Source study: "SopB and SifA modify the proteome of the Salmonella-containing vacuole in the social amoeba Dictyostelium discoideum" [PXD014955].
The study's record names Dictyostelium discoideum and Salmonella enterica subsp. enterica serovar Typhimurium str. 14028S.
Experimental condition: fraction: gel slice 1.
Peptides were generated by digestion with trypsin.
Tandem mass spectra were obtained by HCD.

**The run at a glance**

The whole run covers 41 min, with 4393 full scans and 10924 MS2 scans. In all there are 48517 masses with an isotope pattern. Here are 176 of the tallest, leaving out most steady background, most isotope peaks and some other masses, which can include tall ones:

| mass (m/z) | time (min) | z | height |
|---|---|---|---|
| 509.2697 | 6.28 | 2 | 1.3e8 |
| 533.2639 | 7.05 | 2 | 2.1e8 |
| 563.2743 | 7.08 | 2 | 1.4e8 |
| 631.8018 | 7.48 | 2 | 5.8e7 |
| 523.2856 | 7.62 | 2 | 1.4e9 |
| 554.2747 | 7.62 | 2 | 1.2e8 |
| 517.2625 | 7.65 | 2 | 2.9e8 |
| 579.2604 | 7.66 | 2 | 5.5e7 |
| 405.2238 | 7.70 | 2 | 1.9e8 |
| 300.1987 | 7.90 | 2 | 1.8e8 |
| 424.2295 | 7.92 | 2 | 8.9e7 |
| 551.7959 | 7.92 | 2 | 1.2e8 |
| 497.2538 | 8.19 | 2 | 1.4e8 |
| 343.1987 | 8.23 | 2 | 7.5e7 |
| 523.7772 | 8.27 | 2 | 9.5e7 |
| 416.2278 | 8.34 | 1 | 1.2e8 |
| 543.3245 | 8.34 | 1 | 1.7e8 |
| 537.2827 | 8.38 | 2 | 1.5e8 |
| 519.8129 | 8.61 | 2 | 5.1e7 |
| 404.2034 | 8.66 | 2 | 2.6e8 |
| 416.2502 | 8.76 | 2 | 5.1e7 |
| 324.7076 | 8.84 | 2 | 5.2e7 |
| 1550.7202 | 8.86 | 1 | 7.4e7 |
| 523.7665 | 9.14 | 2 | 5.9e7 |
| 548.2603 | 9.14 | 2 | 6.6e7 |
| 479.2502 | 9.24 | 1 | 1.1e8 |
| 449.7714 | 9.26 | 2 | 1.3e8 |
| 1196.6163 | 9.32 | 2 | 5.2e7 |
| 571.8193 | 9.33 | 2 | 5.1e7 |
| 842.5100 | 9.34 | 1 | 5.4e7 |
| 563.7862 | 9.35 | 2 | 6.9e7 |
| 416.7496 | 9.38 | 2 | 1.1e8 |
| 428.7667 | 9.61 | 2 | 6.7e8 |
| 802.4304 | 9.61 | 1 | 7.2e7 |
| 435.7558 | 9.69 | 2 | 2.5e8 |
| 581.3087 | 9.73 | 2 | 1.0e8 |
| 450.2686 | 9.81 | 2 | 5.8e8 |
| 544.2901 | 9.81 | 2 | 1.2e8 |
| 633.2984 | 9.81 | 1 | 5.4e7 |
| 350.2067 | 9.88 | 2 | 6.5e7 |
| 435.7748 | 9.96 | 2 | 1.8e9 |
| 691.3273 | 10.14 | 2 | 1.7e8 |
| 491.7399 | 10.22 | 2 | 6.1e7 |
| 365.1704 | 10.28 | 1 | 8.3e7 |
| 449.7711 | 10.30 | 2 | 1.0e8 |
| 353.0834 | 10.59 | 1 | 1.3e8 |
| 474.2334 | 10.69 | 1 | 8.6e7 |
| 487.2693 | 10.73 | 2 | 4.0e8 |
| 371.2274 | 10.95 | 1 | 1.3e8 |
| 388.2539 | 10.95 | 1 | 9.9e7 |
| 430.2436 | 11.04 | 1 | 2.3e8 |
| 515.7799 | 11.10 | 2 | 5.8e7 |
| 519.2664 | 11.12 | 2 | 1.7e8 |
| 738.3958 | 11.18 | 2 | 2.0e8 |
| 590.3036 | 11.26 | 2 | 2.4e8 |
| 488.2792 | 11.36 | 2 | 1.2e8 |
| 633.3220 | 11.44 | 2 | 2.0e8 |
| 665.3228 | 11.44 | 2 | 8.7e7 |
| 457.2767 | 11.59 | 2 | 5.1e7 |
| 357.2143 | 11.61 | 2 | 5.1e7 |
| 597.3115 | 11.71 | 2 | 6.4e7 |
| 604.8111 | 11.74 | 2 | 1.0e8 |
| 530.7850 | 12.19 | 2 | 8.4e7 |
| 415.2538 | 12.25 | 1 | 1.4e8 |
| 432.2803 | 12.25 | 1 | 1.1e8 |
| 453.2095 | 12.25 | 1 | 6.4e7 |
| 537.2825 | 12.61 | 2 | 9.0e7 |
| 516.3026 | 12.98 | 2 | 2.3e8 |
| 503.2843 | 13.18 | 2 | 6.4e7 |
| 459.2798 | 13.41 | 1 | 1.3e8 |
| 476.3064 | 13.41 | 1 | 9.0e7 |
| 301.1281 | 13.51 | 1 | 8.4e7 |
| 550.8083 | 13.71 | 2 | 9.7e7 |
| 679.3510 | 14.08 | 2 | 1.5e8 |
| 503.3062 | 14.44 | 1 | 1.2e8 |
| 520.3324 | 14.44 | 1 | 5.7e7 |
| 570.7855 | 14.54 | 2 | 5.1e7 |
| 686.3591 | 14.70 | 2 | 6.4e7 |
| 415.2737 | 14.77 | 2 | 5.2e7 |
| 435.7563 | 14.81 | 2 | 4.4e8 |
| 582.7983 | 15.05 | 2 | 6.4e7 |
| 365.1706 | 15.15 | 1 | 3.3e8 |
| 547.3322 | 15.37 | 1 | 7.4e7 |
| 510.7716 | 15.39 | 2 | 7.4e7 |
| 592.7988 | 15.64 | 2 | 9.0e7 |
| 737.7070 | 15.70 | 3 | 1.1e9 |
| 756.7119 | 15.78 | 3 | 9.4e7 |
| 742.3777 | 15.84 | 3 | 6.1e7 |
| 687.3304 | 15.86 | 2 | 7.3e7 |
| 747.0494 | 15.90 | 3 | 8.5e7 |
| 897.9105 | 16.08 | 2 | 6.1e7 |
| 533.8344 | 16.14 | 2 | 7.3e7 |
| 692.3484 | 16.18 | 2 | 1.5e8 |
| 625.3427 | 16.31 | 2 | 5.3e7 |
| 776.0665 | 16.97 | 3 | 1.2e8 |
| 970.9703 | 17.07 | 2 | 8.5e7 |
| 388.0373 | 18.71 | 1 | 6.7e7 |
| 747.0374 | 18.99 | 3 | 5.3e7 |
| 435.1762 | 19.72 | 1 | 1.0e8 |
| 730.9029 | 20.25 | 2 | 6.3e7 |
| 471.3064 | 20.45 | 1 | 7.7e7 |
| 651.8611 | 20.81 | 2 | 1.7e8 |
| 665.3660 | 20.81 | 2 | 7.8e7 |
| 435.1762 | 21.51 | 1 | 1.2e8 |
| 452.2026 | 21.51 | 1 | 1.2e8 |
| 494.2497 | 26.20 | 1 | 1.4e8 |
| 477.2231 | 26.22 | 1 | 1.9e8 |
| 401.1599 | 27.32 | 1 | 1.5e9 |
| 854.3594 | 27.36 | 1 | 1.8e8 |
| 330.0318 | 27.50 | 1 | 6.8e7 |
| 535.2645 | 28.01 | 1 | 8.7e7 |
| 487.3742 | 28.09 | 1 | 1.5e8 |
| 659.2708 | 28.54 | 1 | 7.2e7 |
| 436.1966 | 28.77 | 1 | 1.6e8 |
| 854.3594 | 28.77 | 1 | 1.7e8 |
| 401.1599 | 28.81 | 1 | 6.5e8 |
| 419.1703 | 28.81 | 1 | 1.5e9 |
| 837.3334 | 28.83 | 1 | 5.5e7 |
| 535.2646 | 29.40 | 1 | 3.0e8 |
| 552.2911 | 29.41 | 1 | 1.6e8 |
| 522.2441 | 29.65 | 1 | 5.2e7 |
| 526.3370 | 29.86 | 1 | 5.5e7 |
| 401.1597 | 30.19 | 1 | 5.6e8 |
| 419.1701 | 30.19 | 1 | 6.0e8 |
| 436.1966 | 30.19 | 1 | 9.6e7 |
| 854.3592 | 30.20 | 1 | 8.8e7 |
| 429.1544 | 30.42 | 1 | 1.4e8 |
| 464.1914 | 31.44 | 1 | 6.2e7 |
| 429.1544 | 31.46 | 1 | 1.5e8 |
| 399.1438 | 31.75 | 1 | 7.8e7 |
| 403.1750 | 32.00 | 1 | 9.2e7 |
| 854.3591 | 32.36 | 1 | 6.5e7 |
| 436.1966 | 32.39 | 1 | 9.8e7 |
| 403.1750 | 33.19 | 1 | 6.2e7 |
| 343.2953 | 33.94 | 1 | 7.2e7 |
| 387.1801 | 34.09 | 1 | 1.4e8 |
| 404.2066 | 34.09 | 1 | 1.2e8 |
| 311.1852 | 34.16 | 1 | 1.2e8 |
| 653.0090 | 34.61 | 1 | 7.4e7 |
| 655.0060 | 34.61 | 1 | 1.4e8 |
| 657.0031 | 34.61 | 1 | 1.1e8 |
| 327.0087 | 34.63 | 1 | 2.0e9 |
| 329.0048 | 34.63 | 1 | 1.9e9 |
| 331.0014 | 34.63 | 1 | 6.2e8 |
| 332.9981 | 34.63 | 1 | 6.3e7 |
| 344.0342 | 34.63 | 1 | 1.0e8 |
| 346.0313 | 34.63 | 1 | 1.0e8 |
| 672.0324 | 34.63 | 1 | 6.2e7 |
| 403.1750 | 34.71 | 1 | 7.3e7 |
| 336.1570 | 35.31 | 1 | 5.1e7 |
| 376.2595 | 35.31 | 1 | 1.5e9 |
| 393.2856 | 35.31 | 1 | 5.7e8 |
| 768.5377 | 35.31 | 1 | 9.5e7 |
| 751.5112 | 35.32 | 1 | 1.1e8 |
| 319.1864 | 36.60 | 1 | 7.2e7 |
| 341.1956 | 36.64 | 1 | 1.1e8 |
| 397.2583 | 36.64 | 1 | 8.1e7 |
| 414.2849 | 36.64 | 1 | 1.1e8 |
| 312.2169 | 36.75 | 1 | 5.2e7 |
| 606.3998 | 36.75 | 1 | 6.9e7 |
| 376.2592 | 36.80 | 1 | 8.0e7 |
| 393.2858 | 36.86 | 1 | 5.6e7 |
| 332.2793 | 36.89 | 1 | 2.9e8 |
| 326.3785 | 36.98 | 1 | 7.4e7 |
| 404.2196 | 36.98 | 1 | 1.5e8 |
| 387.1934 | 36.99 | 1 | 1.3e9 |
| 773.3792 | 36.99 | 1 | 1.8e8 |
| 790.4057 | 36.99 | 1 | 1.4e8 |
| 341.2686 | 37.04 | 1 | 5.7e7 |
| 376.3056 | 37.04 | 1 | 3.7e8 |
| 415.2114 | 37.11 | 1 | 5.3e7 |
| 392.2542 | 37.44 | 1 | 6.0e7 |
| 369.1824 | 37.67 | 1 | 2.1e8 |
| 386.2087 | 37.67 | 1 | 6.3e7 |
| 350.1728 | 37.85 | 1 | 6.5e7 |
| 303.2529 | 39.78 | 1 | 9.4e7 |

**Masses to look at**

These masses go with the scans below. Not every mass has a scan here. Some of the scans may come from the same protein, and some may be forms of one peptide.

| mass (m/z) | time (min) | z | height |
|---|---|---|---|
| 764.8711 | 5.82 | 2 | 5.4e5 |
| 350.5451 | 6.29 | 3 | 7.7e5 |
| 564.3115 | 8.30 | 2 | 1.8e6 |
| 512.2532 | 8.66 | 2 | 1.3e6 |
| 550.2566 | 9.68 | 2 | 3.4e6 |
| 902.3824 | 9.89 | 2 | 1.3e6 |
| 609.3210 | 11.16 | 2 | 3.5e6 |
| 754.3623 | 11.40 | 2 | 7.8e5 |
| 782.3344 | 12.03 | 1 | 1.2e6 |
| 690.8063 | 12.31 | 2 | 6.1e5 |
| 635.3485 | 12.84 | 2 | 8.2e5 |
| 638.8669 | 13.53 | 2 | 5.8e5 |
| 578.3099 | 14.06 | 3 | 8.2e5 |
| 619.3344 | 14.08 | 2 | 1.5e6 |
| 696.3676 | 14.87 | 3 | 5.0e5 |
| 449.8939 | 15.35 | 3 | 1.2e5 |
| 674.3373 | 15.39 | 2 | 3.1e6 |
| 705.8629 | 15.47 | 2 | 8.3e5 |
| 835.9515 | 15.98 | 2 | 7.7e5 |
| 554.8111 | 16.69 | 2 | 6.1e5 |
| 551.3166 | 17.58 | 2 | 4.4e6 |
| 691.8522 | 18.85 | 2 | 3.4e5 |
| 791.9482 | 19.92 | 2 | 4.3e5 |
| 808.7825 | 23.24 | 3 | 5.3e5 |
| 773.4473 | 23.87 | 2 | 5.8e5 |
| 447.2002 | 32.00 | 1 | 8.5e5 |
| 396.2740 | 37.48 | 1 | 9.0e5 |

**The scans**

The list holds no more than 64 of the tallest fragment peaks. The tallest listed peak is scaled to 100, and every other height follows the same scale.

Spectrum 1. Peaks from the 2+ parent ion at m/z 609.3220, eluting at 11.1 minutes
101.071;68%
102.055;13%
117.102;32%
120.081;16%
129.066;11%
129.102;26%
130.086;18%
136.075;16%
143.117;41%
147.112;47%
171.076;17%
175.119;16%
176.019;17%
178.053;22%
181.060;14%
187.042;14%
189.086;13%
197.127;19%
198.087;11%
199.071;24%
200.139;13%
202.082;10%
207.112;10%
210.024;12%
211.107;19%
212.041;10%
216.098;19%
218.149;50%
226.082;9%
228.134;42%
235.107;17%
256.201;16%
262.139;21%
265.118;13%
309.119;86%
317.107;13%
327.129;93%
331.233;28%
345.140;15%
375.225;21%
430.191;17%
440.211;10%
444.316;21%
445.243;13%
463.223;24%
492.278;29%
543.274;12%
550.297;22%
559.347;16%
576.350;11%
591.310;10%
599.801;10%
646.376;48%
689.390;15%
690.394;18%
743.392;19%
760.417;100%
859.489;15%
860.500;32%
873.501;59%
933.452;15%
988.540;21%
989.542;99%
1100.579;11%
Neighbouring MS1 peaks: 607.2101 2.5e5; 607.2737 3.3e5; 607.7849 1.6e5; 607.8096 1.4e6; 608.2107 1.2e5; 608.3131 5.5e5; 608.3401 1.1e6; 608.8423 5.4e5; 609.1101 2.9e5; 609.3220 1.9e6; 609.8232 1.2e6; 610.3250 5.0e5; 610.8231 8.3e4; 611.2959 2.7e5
Fragment matches: 147.112 y1, 218.149 y2, 331.233 y3, 444.316 y4, 559.347 y5, 646.376 y6, 760.417 y7, 873.501 y8, 345.140 b3, 129.102 y1-H2O, 130.086 y1-NH3, 200.139 y2-H2O, 743.392 y7-NH3, 492.278 y9-H2O 2+, 199.071 b2-H2O, 327.129 b3-H2O, 440.211 b4-H2O, 102.055 a1, 189.086 a2, 317.107 int. NSD, 430.191 int. LNSD, 101.071 imm(Q)
Best match: ESQLNSDLLAK (0.99)
Protein: ABC transporter G family member 2 (abcG2, Q9NGP5)

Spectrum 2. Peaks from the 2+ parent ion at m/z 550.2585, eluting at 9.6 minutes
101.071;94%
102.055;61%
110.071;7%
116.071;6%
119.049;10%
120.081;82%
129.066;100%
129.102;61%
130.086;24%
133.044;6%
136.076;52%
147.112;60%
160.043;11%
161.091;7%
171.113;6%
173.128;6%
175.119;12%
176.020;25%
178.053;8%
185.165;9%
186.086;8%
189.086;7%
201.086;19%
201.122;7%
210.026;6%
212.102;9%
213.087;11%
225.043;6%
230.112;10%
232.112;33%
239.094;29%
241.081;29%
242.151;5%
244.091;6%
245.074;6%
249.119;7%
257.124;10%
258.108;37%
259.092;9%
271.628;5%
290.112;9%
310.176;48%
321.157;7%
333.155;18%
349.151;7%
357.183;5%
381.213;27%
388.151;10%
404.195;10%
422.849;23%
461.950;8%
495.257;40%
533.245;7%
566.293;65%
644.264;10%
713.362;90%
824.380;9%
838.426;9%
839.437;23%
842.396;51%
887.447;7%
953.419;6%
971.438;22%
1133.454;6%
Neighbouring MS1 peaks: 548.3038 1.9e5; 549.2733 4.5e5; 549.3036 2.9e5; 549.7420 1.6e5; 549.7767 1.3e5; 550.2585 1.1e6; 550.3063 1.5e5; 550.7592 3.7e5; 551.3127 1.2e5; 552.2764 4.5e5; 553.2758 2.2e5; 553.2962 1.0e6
Fragment matches: 147.112 y1, 310.176 y2, 381.213 y3, 495.257 y4, 566.293 y5, 713.362 y6, 357.183 y6 2+, 842.396 y7, 971.438 y8, 129.066 b2, 258.108 b3, 129.102 y1-H2O, 130.086 y1-NH3, 101.071 a2, 230.112 a3, 186.086 int. AN, 201.086 int. AE, 241.081 int. EE-H2O, 257.124 int. ANA, 259.092 int. EE, 333.155 int. FAN, 349.151 int. NAY, 404.195 int. FANA, 102.055 imm(E), 120.081 imm(F), 136.076 imm(Y)
Best match: GAEEFANAYK (0.99)
Protein: ABC transporter G family member 2 (abcG2, Q9NGP5)

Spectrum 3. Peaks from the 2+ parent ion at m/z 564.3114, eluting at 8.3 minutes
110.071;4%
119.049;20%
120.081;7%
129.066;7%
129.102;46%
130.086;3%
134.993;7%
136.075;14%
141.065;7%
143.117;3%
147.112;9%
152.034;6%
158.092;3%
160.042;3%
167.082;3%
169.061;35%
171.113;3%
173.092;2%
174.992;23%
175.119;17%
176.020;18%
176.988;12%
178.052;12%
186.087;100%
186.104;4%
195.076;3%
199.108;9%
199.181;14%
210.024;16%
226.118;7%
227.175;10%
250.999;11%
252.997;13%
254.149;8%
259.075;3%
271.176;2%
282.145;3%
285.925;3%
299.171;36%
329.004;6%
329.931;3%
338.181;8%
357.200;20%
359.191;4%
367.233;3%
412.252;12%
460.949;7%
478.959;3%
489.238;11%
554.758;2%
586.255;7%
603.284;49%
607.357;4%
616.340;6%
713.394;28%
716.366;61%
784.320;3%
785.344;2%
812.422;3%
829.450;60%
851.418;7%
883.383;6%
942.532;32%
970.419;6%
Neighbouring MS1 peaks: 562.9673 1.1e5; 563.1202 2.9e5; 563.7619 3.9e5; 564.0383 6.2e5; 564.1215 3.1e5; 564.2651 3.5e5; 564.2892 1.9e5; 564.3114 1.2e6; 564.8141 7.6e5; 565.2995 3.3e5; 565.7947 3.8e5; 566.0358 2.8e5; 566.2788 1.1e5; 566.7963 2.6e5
Fragment matches: 175.119 y1, 489.238 y4, 603.284 y5, 716.366 y6, 829.450 y7, 942.532 y8, 186.087 b2, 299.171 b3, 412.252 b4, 586.255 y5-NH3, 812.422 y7-NH3, 169.061 b2-NH3, 282.145 b3-NH3, 158.092 a2, 271.176 a3, 199.181 int. IL-CO, 227.175 int. IL
Best match: GQILINGQER (0.99)
Protein: ABC transporter G family member 2 (abcG2, Q9NGP5) (or a close relative)

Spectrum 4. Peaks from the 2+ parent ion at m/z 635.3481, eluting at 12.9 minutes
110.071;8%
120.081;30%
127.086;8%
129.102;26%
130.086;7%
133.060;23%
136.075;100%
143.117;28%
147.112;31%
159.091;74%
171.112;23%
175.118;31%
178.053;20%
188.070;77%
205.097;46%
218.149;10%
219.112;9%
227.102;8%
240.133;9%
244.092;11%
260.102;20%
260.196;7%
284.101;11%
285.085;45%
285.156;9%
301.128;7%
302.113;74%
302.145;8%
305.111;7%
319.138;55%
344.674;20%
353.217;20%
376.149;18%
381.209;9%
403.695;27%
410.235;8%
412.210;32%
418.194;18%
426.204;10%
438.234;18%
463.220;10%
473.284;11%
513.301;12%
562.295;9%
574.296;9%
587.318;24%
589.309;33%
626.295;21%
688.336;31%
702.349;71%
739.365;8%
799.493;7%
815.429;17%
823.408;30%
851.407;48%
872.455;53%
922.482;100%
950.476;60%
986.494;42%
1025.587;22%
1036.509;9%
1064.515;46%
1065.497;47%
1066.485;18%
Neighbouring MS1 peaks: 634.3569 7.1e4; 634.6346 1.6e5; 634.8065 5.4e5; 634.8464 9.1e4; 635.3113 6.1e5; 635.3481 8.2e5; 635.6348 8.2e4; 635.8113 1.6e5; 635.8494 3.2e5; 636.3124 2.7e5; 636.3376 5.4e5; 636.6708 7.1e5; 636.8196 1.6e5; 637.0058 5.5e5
Fragment matches: 175.118 y1, 473.284 y4, 587.318 y5, 702.349 y6, 815.429 y7, 872.455 y8, 986.494 y9, 171.112 b2, 381.209 b4-NH3, 438.234 b5-NH3, 143.117 a2
Best match: LGLNGIDNGQIR (0.99)
Protein: Acyl-coenzyme A oxidase (DDB_G0276065, Q75JL8)

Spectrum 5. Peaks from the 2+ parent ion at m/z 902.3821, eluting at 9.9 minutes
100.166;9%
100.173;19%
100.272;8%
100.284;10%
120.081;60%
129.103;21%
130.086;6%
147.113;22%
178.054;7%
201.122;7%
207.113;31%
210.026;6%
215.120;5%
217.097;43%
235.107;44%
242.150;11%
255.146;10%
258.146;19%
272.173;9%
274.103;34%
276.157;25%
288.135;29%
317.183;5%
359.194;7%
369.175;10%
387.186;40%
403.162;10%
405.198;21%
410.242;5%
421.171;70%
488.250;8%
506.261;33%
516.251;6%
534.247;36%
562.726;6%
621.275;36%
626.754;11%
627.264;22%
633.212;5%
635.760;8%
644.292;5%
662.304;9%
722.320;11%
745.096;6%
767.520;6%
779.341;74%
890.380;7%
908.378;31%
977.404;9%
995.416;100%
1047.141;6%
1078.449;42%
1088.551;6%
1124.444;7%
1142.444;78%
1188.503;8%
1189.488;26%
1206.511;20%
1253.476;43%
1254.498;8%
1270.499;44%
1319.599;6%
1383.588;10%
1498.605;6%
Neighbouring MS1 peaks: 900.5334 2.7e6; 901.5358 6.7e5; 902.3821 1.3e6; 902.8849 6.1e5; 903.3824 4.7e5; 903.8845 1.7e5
Fragment matches: 147.113 y1, 276.157 y2, 405.198 y3, 621.275 y5, 722.320 y6, 779.341 y7, 908.378 y8, 995.416 y9, 1142.444 y10, 1270.499 y11, 635.760 y11 2+, 1383.588 y12, 1498.605 y13, 235.107 b2, 421.171 b4, 534.247 b5, 662.304 b6, 129.103 y1-H2O, 130.086 y1-NH3, 258.146 y2-H2O, 387.186 y3-H2O, 890.380 y8-H2O, 977.404 y9-H2O, 1078.449 y10-CH4SO, 1124.444 y10-H2O, 562.726 y10-H2O 2+, 1206.511 y11-CH4SO, 626.754 y11-H2O 2+, 1319.599 y12-CH4SO, 217.097 b2-H2O, 288.135 b3-H2O, 403.162 b4-H2O, 516.251 b5-H2O, 644.292 b6-H2O, 1253.476 b12-NH3, 207.113 a2, 506.261 a5, 242.150 int. LQ, 274.103 int. SAD, 120.081 imm(F)
Best match: FSADLQM(ox)SEGTSEEEK (0.99)
Protein: ABC transporter G family member 2 (abcG2, Q9NGP5)

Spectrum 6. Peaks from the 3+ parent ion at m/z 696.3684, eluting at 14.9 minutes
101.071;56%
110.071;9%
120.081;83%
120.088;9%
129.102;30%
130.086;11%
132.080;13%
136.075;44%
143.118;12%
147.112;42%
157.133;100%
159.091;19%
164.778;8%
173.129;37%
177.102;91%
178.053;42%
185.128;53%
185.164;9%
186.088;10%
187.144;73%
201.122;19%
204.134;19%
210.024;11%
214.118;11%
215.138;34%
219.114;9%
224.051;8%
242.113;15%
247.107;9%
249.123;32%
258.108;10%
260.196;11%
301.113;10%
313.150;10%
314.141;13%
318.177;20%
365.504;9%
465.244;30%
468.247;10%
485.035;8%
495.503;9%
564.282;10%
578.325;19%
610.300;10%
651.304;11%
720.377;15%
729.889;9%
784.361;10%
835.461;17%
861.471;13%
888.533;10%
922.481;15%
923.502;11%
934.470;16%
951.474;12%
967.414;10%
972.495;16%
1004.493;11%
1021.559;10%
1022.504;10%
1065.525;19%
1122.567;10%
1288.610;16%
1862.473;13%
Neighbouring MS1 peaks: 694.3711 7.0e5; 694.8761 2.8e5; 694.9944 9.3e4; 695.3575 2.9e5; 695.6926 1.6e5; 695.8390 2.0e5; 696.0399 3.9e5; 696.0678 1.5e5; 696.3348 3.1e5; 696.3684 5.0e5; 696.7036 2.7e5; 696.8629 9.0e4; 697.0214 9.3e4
Fragment matches: 147.112 y1, 204.134 y2, 318.177 y3, 465.244 y4, 578.325 y5, 835.461 y8, 922.481 y9, 1021.559 y10, 951.474 y18 2+, 185.128 b2, 1065.525 b10, 129.102 y1-H2O, 130.086 y1-NH3, 157.133 a2, 101.071 imm(Q), 110.071 imm(H), 120.081 imm(F)
Best match: ALANQLHSETVSGSLLFNGK as its M+1 isotope (0.90)
Protein: ABC transporter G family member 2 (abcG2, Q9NGP5)

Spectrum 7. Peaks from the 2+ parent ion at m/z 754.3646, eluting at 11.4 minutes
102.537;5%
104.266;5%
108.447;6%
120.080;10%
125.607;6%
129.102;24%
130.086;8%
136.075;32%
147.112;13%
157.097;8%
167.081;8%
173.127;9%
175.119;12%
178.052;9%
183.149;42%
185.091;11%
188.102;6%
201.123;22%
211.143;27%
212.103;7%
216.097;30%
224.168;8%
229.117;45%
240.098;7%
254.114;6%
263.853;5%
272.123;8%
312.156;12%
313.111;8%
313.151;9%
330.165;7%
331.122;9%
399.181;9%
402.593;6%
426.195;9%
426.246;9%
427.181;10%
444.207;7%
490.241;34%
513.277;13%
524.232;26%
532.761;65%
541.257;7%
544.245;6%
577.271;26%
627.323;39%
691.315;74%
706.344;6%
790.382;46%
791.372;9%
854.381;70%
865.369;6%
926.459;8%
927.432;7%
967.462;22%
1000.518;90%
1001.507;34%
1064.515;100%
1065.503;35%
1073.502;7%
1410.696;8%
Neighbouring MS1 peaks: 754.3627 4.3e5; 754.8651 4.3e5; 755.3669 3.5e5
Fragment matches: 175.119 y1, 490.241 y4, 577.271 y5, 691.315 y6, 854.381 y7, 967.462 y8, 1064.515 y9, 532.761 y9 2+, 229.117 b2, 330.165 b3, 444.207 b4, 541.257 b5, 426.246 y4-CH4SO, 513.277 y5-CH4SO, 627.323 y6-CH4SO, 790.382 y7-CH4SO, 1000.518 y9-CH4SO, 312.156 b3-H2O, 426.195 b4-H2O, 427.181 b4-NH3, 524.232 b5-NH3, 201.123 a2, 157.097 int. SP-CO, 167.081 int. SP-H2O, 183.149 int. PL-CO, 185.091 int. SP, 188.102 int. TN-CO, 211.143 int. PL, 212.103 int. NP, 216.097 int. TN, 313.111 int. DTN-H2O, 313.151 int. TNP, 331.122 int. DTN, 136.075 imm(Y)
Best match: IDTNPLYNSPAM(ox)R (0.99)
Protein: DOCK family protein (zizB, Q54CA8)

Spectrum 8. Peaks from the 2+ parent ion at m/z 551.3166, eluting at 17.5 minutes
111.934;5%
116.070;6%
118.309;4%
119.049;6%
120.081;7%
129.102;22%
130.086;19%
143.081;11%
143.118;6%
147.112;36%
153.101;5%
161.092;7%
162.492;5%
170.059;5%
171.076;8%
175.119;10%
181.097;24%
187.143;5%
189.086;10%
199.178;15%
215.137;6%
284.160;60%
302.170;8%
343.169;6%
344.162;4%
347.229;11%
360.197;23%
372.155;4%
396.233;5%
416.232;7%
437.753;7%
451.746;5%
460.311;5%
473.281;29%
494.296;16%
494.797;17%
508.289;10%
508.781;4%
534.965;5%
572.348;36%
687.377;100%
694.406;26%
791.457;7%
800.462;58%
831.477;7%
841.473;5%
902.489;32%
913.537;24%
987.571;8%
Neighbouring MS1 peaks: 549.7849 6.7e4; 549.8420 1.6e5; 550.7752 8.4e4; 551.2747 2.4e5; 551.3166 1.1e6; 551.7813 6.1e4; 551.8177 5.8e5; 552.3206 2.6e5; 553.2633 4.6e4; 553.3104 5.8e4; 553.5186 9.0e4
Fragment matches: 175.119 y1, 360.197 y3, 473.281 y4, 572.348 y5, 687.377 y6, 800.462 y7, 913.537 y8, 189.086 b2, 302.170 b3, 343.169 y3-NH3, 171.076 b2-H2O, 284.160 b3-H2O, 161.092 a2, 187.143 int. TL-CO, 215.137 int. TL
Best match: STLLDVLANR (0.99)
Protein: ABC transporter G family member 2 (abcG2, Q9NGP5) (or a close relative)

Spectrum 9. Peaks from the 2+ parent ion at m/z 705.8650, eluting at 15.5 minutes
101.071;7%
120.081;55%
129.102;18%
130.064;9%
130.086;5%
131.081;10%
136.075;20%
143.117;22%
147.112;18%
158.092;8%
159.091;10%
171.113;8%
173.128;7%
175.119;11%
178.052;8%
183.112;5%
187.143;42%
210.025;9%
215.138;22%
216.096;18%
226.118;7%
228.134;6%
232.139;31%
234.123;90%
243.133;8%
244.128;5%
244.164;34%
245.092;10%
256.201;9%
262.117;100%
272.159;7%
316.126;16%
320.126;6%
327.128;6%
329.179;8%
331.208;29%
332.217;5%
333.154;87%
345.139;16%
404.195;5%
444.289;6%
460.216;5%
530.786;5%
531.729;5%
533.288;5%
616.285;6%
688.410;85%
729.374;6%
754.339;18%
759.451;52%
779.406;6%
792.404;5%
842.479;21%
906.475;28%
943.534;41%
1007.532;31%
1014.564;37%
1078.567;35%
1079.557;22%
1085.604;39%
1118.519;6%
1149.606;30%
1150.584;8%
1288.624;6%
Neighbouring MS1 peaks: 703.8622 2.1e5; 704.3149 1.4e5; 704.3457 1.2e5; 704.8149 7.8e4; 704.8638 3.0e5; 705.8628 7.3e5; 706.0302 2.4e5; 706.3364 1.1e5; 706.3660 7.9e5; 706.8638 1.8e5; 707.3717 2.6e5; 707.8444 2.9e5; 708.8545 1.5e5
Fragment matches: 175.119 y1, 232.139 y2, 331.208 y3, 444.289 y4, 688.410 y6, 759.451 y7, 906.475 y8, 1007.532 y9, 1078.567 y10, 1149.606 y11, 262.117 b2, 333.154 b3, 404.195 b4, 158.092 y1-NH3, 842.479 y8-CH4SO, 943.534 y9-CH4SO, 1014.564 y10-CH4SO, 530.786 y10-H2O 2+, 1085.604 y11-CH4SO, 245.092 b2-NH3, 316.126 b3-NH3, 234.123 a2, 226.118 int. AAT-H2O, 244.128 int. AAT, 320.126 int. ATM(ox), 120.081 imm(F)
Best match: NFAATM(ox)APFIVGR (0.98)
Protein: Acyl-coenzyme A oxidase (DDB_G0276065, Q75JL8)

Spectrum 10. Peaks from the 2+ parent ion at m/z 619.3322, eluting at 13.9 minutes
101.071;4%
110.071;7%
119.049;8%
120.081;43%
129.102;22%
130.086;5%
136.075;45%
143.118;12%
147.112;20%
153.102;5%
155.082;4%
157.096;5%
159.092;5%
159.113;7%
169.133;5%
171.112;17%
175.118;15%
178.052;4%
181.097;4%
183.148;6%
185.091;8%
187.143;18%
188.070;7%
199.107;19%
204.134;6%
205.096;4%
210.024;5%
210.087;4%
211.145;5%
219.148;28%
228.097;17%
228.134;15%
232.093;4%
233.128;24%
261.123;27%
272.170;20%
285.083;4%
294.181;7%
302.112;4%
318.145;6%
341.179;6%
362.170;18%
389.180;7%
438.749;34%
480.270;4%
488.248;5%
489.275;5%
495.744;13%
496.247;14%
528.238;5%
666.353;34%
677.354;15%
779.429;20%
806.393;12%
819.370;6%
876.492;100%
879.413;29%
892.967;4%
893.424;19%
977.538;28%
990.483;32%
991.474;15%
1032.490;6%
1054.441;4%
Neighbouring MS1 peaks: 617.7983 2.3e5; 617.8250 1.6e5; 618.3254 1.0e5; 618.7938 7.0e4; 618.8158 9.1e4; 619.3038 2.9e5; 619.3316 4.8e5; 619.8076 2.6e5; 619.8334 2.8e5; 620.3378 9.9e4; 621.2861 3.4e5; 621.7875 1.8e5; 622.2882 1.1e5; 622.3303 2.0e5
Fragment matches: 175.118 y1, 666.353 y5, 876.492 y7, 438.749 y7 2+, 977.538 y8, 489.275 y8 2+, 261.123 b2, 362.170 b3, 480.270 y8-H2O 2+, 233.128 a2, 101.071 imm(Q), 136.075 imm(Y)
Best match: YPTPLSYQIR (0.70); another sequence or form (0.30)
Protein: ABC transporter G family member 2 (abcG2, Q9NGP5), if the peptide is right

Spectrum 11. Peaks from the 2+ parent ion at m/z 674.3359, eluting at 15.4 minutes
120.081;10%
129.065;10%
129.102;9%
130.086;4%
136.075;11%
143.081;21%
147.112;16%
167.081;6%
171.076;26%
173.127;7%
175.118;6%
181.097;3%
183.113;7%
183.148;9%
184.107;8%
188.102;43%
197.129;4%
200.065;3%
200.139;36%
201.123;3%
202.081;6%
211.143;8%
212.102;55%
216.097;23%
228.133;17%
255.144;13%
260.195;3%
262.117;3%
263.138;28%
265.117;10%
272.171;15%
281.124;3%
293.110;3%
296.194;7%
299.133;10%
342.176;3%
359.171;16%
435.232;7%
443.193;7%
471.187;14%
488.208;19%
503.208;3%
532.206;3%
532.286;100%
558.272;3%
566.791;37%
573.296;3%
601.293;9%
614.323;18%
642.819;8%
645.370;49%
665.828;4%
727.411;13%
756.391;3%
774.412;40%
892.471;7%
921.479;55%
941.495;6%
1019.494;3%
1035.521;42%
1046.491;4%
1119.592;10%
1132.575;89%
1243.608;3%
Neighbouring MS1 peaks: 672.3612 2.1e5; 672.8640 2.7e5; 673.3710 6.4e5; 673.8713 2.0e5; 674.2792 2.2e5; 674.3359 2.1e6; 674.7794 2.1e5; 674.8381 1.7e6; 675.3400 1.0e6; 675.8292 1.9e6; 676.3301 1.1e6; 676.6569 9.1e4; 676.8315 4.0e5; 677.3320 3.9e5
Fragment matches: 175.118 y1, 272.171 y2, 435.232 y3, 532.286 y4, 645.370 y5, 774.412 y6, 921.479 y7, 1035.521 y8, 1132.575 y9, 566.791 y9 2+, 216.097 b2, 255.144 y2-NH3, 558.272 y9-NH3 2+, 188.102 a2, 665.828 prec-NH3 2+, 183.148 int. LP-CO, 184.107 int. PN-CO, 211.143 int. LP, 212.102 int. PN, 262.117 int. NF, 359.171 int. PNF, 601.293 int. PNFEL, 120.081 imm(F), 136.075 imm(Y)
Best match: NTPNFELPYPR (0.99)
Protein: ABC transporter G family member 2 (abcG2, Q9NGP5)

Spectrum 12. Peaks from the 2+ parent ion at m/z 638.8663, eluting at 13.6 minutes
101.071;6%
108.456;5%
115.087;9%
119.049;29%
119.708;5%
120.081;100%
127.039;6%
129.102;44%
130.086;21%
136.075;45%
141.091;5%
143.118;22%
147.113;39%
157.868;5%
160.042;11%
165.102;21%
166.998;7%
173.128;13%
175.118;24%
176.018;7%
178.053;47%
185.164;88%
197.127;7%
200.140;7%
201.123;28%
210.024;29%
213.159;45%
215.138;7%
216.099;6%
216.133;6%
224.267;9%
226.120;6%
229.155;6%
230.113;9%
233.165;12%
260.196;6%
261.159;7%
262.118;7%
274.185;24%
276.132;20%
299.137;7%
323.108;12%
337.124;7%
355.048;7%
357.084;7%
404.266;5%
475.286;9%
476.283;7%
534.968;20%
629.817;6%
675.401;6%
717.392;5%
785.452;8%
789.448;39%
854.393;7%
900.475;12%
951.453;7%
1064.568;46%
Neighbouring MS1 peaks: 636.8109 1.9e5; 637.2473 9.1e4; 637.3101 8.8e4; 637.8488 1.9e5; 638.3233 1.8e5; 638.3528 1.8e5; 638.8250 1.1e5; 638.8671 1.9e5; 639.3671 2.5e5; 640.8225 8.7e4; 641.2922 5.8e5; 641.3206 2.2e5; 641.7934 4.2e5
Fragment matches: 147.113 y1, 260.196 y2, 475.286 y4, 675.401 y6, 789.448 y7, 1064.568 y9, 213.159 b2, 129.102 y1-H2O, 130.086 y1-NH3, 900.475 y8-NH3, 185.164 a2, 173.128 int. SI-CO, 197.127 int. TL-H2O, 201.123 int. SI, 215.138 int. TL, 216.099 int. NT, 276.132 int. FQ, 101.071 imm(Q), 120.081 imm(F)
Best match: IVFQNSINTLK (0.99)
Protein: Acyl-coenzyme A oxidase (DDB_G0276065, Q75JL8)

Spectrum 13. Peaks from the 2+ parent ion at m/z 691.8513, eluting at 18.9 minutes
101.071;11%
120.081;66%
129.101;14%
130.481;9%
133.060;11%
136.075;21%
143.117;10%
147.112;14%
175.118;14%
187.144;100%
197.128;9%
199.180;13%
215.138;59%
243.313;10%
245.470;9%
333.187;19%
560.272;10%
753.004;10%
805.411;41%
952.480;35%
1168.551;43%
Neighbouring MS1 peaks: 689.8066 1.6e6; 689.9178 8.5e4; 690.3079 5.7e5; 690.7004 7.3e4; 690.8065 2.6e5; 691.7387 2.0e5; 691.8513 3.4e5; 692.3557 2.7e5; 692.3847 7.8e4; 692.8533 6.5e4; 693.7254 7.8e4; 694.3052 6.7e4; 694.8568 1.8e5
Fragment matches: 175.118 y1, 333.187 y3, 805.411 y7, 952.480 y8, 1168.551 y10, 215.138 b2, 197.128 b2-H2O, 560.272 b5-H2O, 187.144 a2, 120.081 imm(F)
Best match: TLTDFIPFDSAR (0.90)
Protein: Uncharacterized protein (DDB_G0280471, Q54VB5)

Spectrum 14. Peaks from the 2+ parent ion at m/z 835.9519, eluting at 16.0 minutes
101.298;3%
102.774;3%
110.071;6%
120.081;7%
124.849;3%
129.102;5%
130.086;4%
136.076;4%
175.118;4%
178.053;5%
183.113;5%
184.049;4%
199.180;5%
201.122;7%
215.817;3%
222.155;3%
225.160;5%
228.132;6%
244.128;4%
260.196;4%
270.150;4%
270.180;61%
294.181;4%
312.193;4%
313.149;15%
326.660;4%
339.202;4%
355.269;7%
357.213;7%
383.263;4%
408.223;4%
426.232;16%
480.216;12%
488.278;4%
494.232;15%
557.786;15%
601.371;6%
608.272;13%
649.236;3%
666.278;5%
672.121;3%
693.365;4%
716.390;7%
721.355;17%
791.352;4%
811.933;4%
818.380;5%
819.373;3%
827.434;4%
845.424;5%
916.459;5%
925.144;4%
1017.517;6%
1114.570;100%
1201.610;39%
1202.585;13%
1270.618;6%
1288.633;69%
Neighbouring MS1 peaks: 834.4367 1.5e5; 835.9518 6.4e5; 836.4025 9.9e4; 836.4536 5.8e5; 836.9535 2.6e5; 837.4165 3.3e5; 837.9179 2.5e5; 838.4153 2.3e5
Fragment matches: 175.118 y1, 488.278 y4, 601.371 y5, 716.390 y6, 845.424 y7, 1017.517 y9, 1114.570 y10, 557.786 y10 2+, 1201.610 y11, 1288.633 y12, 270.180 b3, 383.263 b4, 1270.618 y12-H2O, 129.102 a2, 355.269 a4, 827.434 prec-NH3 2+, 183.113 int. IS-H2O, 201.122 int. IS
Best match: VGIISSPTAEDIALER (0.99)
Protein: P-type ATPase (ionA, Q76P11)

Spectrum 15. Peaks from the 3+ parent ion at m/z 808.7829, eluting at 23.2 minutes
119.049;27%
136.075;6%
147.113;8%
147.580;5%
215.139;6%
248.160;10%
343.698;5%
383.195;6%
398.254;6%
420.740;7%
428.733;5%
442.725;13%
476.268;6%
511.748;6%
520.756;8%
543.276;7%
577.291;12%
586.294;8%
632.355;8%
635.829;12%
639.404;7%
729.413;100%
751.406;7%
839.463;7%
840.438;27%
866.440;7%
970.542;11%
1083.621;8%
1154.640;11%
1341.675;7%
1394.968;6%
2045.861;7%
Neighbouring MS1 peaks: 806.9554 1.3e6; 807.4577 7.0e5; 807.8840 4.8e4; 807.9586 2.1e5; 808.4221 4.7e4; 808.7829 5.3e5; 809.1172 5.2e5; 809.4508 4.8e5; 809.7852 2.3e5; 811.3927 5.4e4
Fragment matches: 147.113 y1, 248.160 y2, 476.268 y4, 632.355 y6, 729.413 y7, 970.542 y9, 1083.621 y10, 543.276 b5, 1341.675 b13, 839.463 y8-H2O, 840.438 y8-NH3, 866.440 b8-H2O, 215.139 a2
Best match: ELSNVNQVSSLVALLQPGVEVTK (0.90)
Protein: ABC transporter G family member 2 (abcG2, Q9NGP5)

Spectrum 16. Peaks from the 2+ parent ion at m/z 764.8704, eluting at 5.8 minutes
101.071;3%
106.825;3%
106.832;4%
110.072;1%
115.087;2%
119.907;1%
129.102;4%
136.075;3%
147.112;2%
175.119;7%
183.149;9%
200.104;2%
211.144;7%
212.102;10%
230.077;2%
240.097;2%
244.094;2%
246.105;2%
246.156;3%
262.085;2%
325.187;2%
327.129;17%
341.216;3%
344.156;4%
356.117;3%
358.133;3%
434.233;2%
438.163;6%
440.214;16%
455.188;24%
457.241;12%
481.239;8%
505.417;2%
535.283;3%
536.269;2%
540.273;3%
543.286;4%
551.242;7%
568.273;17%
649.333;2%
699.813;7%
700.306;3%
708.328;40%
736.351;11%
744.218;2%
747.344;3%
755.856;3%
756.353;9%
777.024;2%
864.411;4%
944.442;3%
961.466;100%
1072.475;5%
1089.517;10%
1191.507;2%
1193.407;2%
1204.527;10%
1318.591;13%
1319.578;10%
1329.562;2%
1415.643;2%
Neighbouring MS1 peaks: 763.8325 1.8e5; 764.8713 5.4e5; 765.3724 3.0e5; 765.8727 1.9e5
Fragment matches: 175.119 y1, 246.156 y2, 434.233 y4, 535.283 y5, 649.333 y6, 736.351 y7, 864.411 y8, 961.466 y9, 481.239 y9 2+, 1089.517 y10, 1318.591 y12, 1415.643 y13, 708.328 y13 2+, 211.144 b2, 325.187 b3, 440.214 b4, 568.273 b5, 944.442 y9-NH3, 536.269 y10-H2O 2+, 699.813 y13-NH3 2+, 551.242 b5-NH3, 183.149 a2, 540.273 a5, 755.856 prec-H2O 2+, 756.353 prec-NH3 2+, 212.102 int. PN, 230.077 int. ND, 244.094 int. DQ, 327.129 int. PND, 358.133 int. NDQ, 455.188 int. PNDQ, 101.071 imm(Q)
Best match: LPNDQPQSNTSTAR (0.99)
Protein: P-type ATPase (ionA, Q76P11)

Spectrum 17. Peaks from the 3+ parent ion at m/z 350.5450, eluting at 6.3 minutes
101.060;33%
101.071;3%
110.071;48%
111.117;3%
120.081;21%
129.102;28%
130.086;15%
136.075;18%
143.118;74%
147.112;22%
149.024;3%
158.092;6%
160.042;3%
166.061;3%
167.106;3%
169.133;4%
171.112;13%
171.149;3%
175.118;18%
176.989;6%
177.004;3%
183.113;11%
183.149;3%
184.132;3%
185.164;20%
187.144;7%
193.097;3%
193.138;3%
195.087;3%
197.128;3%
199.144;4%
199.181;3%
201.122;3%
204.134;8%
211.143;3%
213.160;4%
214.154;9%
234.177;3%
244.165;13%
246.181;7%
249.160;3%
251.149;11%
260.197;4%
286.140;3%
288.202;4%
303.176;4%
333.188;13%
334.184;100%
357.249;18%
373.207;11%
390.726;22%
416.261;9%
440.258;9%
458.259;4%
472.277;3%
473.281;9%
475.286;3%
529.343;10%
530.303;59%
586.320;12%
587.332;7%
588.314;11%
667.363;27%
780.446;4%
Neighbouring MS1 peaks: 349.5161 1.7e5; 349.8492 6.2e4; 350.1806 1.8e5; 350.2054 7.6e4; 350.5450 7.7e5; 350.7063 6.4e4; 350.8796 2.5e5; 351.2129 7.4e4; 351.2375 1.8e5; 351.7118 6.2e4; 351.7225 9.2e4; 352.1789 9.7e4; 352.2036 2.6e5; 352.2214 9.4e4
Fragment matches: 175.118 y1, 288.202 y2, 416.261 y3, 473.281 y4, 530.303 y5, 667.363 y6, 334.184 y6 2+, 780.446 y7, 390.726 y7 2+, 440.258 y8 2+, 171.112 b2, 158.092 y1-NH3, 143.118 a2, 171.149 int. VV-CO, 185.164 int. VL-CO, 195.087 int. HG, 199.144 int. VV, 213.160 int. VL, 251.149 int. LH, 101.071 imm(Q), 110.071 imm(H)
Best match: AVVLHGGQIR (0.99)
Protein: P-type ATPase (ionA, Q76P11)

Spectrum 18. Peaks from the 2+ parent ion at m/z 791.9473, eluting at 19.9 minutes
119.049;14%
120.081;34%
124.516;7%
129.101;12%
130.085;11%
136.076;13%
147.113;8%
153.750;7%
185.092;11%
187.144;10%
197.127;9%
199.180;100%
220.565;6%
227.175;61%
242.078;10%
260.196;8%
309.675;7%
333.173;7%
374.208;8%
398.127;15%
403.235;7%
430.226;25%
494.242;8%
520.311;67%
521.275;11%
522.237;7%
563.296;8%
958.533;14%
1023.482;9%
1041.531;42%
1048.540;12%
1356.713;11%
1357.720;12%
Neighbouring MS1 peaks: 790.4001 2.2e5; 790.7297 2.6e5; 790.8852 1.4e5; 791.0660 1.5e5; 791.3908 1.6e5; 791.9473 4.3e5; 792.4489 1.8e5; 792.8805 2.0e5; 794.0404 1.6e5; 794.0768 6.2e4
Fragment matches: 147.113 y1, 260.196 y2, 520.311 y4, 1041.531 y8, 521.275 y8 2+, 1356.713 y11, 227.175 b2, 129.101 y1-H2O, 130.085 y1-NH3, 199.180 a2, 374.208 int. PYL, 522.237 int. PNYF, 120.081 imm(F), 136.076 imm(Y), 1357.720 y11 13C
Best match: IILTTPNYFPYLK (0.90)
Protein: DOCK family protein (zizB, Q54CA8)

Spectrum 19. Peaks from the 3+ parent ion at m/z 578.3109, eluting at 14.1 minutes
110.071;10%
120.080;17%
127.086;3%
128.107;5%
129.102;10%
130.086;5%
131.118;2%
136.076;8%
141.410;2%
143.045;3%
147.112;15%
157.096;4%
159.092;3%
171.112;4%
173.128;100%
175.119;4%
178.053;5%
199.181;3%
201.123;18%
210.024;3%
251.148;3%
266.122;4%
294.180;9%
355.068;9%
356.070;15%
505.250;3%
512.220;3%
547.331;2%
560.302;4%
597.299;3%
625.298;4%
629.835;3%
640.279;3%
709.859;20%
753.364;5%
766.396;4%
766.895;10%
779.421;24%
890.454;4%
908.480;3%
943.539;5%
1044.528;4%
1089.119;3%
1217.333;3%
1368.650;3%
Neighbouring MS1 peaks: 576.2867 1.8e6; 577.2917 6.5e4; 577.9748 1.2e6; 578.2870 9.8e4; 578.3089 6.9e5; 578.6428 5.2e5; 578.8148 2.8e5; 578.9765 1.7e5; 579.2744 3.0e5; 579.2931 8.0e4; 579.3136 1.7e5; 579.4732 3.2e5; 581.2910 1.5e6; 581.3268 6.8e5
Fragment matches: 147.112 y1, 294.180 y2, 779.421 y7, 1044.528 y9, 629.835 y11 2+, 709.859 y12 2+, 766.396 y13 2+, 201.123 b2, 129.102 y1-H2O, 130.086 y1-NH3, 890.454 y8-NH3, 173.128 a2, 251.148 int. IH, 266.122 int. HQ, 110.071 imm(H), 120.080 imm(F), 766.895 y13 2+ 13C
Best match: SIIC(cam)TIHQPSTSIFK as its M+1 isotope (0.99)
Protein: ABC transporter G family member 2 (abcG2, Q9NGP5)

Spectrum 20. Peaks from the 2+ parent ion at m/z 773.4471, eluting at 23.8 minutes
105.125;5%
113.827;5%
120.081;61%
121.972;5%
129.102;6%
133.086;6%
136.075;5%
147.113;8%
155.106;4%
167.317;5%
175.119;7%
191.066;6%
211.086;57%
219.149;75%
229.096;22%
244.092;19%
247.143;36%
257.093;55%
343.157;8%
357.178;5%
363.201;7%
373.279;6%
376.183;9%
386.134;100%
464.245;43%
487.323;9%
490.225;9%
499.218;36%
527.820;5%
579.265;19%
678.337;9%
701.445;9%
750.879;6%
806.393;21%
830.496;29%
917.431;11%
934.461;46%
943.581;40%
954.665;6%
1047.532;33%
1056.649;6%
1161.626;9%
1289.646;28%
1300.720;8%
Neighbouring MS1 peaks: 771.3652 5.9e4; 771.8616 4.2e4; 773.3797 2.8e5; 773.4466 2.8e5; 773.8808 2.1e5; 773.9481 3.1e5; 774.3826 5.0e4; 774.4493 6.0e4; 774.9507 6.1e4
Fragment matches: 147.113 y1, 373.279 y3, 487.323 y4, 701.445 y6, 830.496 y7, 943.581 y8, 1056.649 y9, 247.143 b2, 376.183 b3, 490.225 b4, 129.102 y1-H2O, 219.149 a2, 343.157 int. VEN, 357.178 int. ENI, 120.081 imm(F)
Best match: FVENIIETLNLLK (0.99)
Protein: ABC transporter G family member 2 (abcG2, Q9NGP5)

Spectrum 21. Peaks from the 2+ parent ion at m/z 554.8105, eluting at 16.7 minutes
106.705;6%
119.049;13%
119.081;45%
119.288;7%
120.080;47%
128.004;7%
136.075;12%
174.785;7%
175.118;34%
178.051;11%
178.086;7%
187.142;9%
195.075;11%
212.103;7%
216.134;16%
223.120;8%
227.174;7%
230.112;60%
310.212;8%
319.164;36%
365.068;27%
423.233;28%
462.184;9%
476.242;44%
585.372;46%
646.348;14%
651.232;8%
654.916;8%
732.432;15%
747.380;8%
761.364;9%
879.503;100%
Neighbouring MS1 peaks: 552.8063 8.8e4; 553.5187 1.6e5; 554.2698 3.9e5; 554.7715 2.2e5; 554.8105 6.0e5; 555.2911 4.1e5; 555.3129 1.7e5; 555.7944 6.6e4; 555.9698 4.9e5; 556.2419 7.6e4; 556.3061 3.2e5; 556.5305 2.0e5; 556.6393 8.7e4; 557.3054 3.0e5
Fragment matches: 175.118 y1, 585.372 y5, 732.432 y6, 879.503 y7, 230.112 b2, 212.103 b2-H2O, 227.174 int. II, 120.080 imm(F)
Best match: TQFFPSIIR (0.98)
Protein: DOCK family protein (zizB, Q54CA8)

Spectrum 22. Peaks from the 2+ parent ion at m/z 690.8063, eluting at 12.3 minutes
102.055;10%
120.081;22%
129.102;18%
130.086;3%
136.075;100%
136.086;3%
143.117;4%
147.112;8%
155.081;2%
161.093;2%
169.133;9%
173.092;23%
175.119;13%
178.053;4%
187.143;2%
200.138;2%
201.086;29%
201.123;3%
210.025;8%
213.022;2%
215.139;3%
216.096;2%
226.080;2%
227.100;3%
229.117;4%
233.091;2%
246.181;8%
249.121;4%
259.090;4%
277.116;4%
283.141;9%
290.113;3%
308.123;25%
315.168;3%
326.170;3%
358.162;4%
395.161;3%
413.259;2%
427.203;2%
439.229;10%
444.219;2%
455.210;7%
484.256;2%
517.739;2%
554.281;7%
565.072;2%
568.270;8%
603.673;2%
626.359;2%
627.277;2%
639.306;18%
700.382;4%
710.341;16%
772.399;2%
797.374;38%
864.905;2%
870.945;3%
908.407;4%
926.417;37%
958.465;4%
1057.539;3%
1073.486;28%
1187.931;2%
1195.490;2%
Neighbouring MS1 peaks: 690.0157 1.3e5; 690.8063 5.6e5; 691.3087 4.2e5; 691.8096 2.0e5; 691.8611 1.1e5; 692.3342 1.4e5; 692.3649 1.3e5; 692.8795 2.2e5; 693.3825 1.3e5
Fragment matches: 175.119 y1, 439.229 y3, 568.270 y4, 639.306 y5, 710.341 y6, 797.374 y7, 926.417 y8, 1073.486 y9, 308.123 b3, 908.407 y8-H2O, 290.113 b3-H2O, 173.092 int. AE-CO, 201.086 int. AE, 249.121 int. FE-CO, 277.116 int. FE, 102.055 imm(E), 120.081 imm(F), 136.075 imm(Y)
Best match: SGYFESAAETYR (0.99)
Protein: DOCK family protein (zizB, Q54CA8)

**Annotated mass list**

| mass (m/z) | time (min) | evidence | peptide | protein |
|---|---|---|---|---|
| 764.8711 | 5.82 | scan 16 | LPNDQPQSNTSTAR | ionA |
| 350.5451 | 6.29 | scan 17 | AVVLHGGQIR | ionA |
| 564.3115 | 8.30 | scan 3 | GQILINGQER | abcG2 (or a close relative) |
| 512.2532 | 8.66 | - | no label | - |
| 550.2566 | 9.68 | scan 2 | GAEEFANAYK | abcG2 |
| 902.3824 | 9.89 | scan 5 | FSADLQM(ox)SEGTSEEEK | abcG2 |
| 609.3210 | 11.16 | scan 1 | ESQLNSDLLAK | abcG2 |
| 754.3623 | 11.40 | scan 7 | IDTNPLYNSPAM(ox)R | zizB |
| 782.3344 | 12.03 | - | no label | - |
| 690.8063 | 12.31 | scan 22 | SGYFESAAETYR | zizB |
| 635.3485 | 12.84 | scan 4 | LGLNGIDNGQIR | Acyl-coenzyme A oxidase (Q75JL8) |
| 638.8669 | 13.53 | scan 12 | IVFQNSINTLK | Acyl-coenzyme A oxidase (Q75JL8) |
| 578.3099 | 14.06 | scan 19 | SIIC(cam)TIHQPSTSIFK as its M+1 isotope | abcG2 |
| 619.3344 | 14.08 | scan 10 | YPTPLSYQIR (uncertain) | abcG2, if the peptide is right |
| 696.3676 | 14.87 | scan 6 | ALANQLHSETVSGSLLFNGK as its M+1 isotope | abcG2 |
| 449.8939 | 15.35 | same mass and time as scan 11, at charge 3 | NTPNFELPYPR | abcG2 |
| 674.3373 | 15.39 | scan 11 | NTPNFELPYPR | abcG2 |
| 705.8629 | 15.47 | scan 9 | NFAATM(ox)APFIVGR | Acyl-coenzyme A oxidase (Q75JL8) |
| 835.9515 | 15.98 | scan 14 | VGIISSPTAEDIALER | ionA |
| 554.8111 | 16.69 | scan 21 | TQFFPSIIR | zizB |
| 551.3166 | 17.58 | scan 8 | STLLDVLANR | abcG2 (or a close relative) |
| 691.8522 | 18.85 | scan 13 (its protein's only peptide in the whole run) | TLTDFIPFDSAR | Uncharacterized protein (Q54VB5) (rests on one peptide) |
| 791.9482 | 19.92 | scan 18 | IILTTPNYFPYLK | zizB |
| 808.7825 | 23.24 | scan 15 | ELSNVNQVSSLVALLQPGVEVTK | abcG2 |
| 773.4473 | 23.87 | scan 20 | FVENIIETLNLLK | abcG2 |
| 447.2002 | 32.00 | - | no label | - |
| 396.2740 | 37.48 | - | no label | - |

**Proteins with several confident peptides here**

- Scans 1, 2, 3, 5, 6, 8, 11, 15, 19 and 20: 10 peptides of ABC transporter G family member 2 (abcG2, Q9NGP5). These scans cover residues 103-122, 154-169, 242-264, 328-337, 601-611, 762-771, 779-788, 835-847, 911-925 and 1000-1010 of its 1328 residues. 2 of the peptides could also come from a close relative. Scan 10 may belong here too.
- Scans 4, 9 and 12: 3 peptides of Acyl-coenzyme A oxidase (DDB_G0276065, Q75JL8). These scans cover residues 258-269, 303-315 and 538-548 of its 628 residues.
- Scans 7, 18, 21 and 22: 4 peptides of DOCK family protein (zizB, Q54CA8). These scans cover residues 858-866, 1193-1205, 1814-1825 and 1994-2006 of its 2147 residues.
- Scans 14, 16 and 17: 3 peptides of P-type ATPase (ionA, Q76P11). These scans cover residues 706-719, 847-862 and 876-885 of its 1232 residues.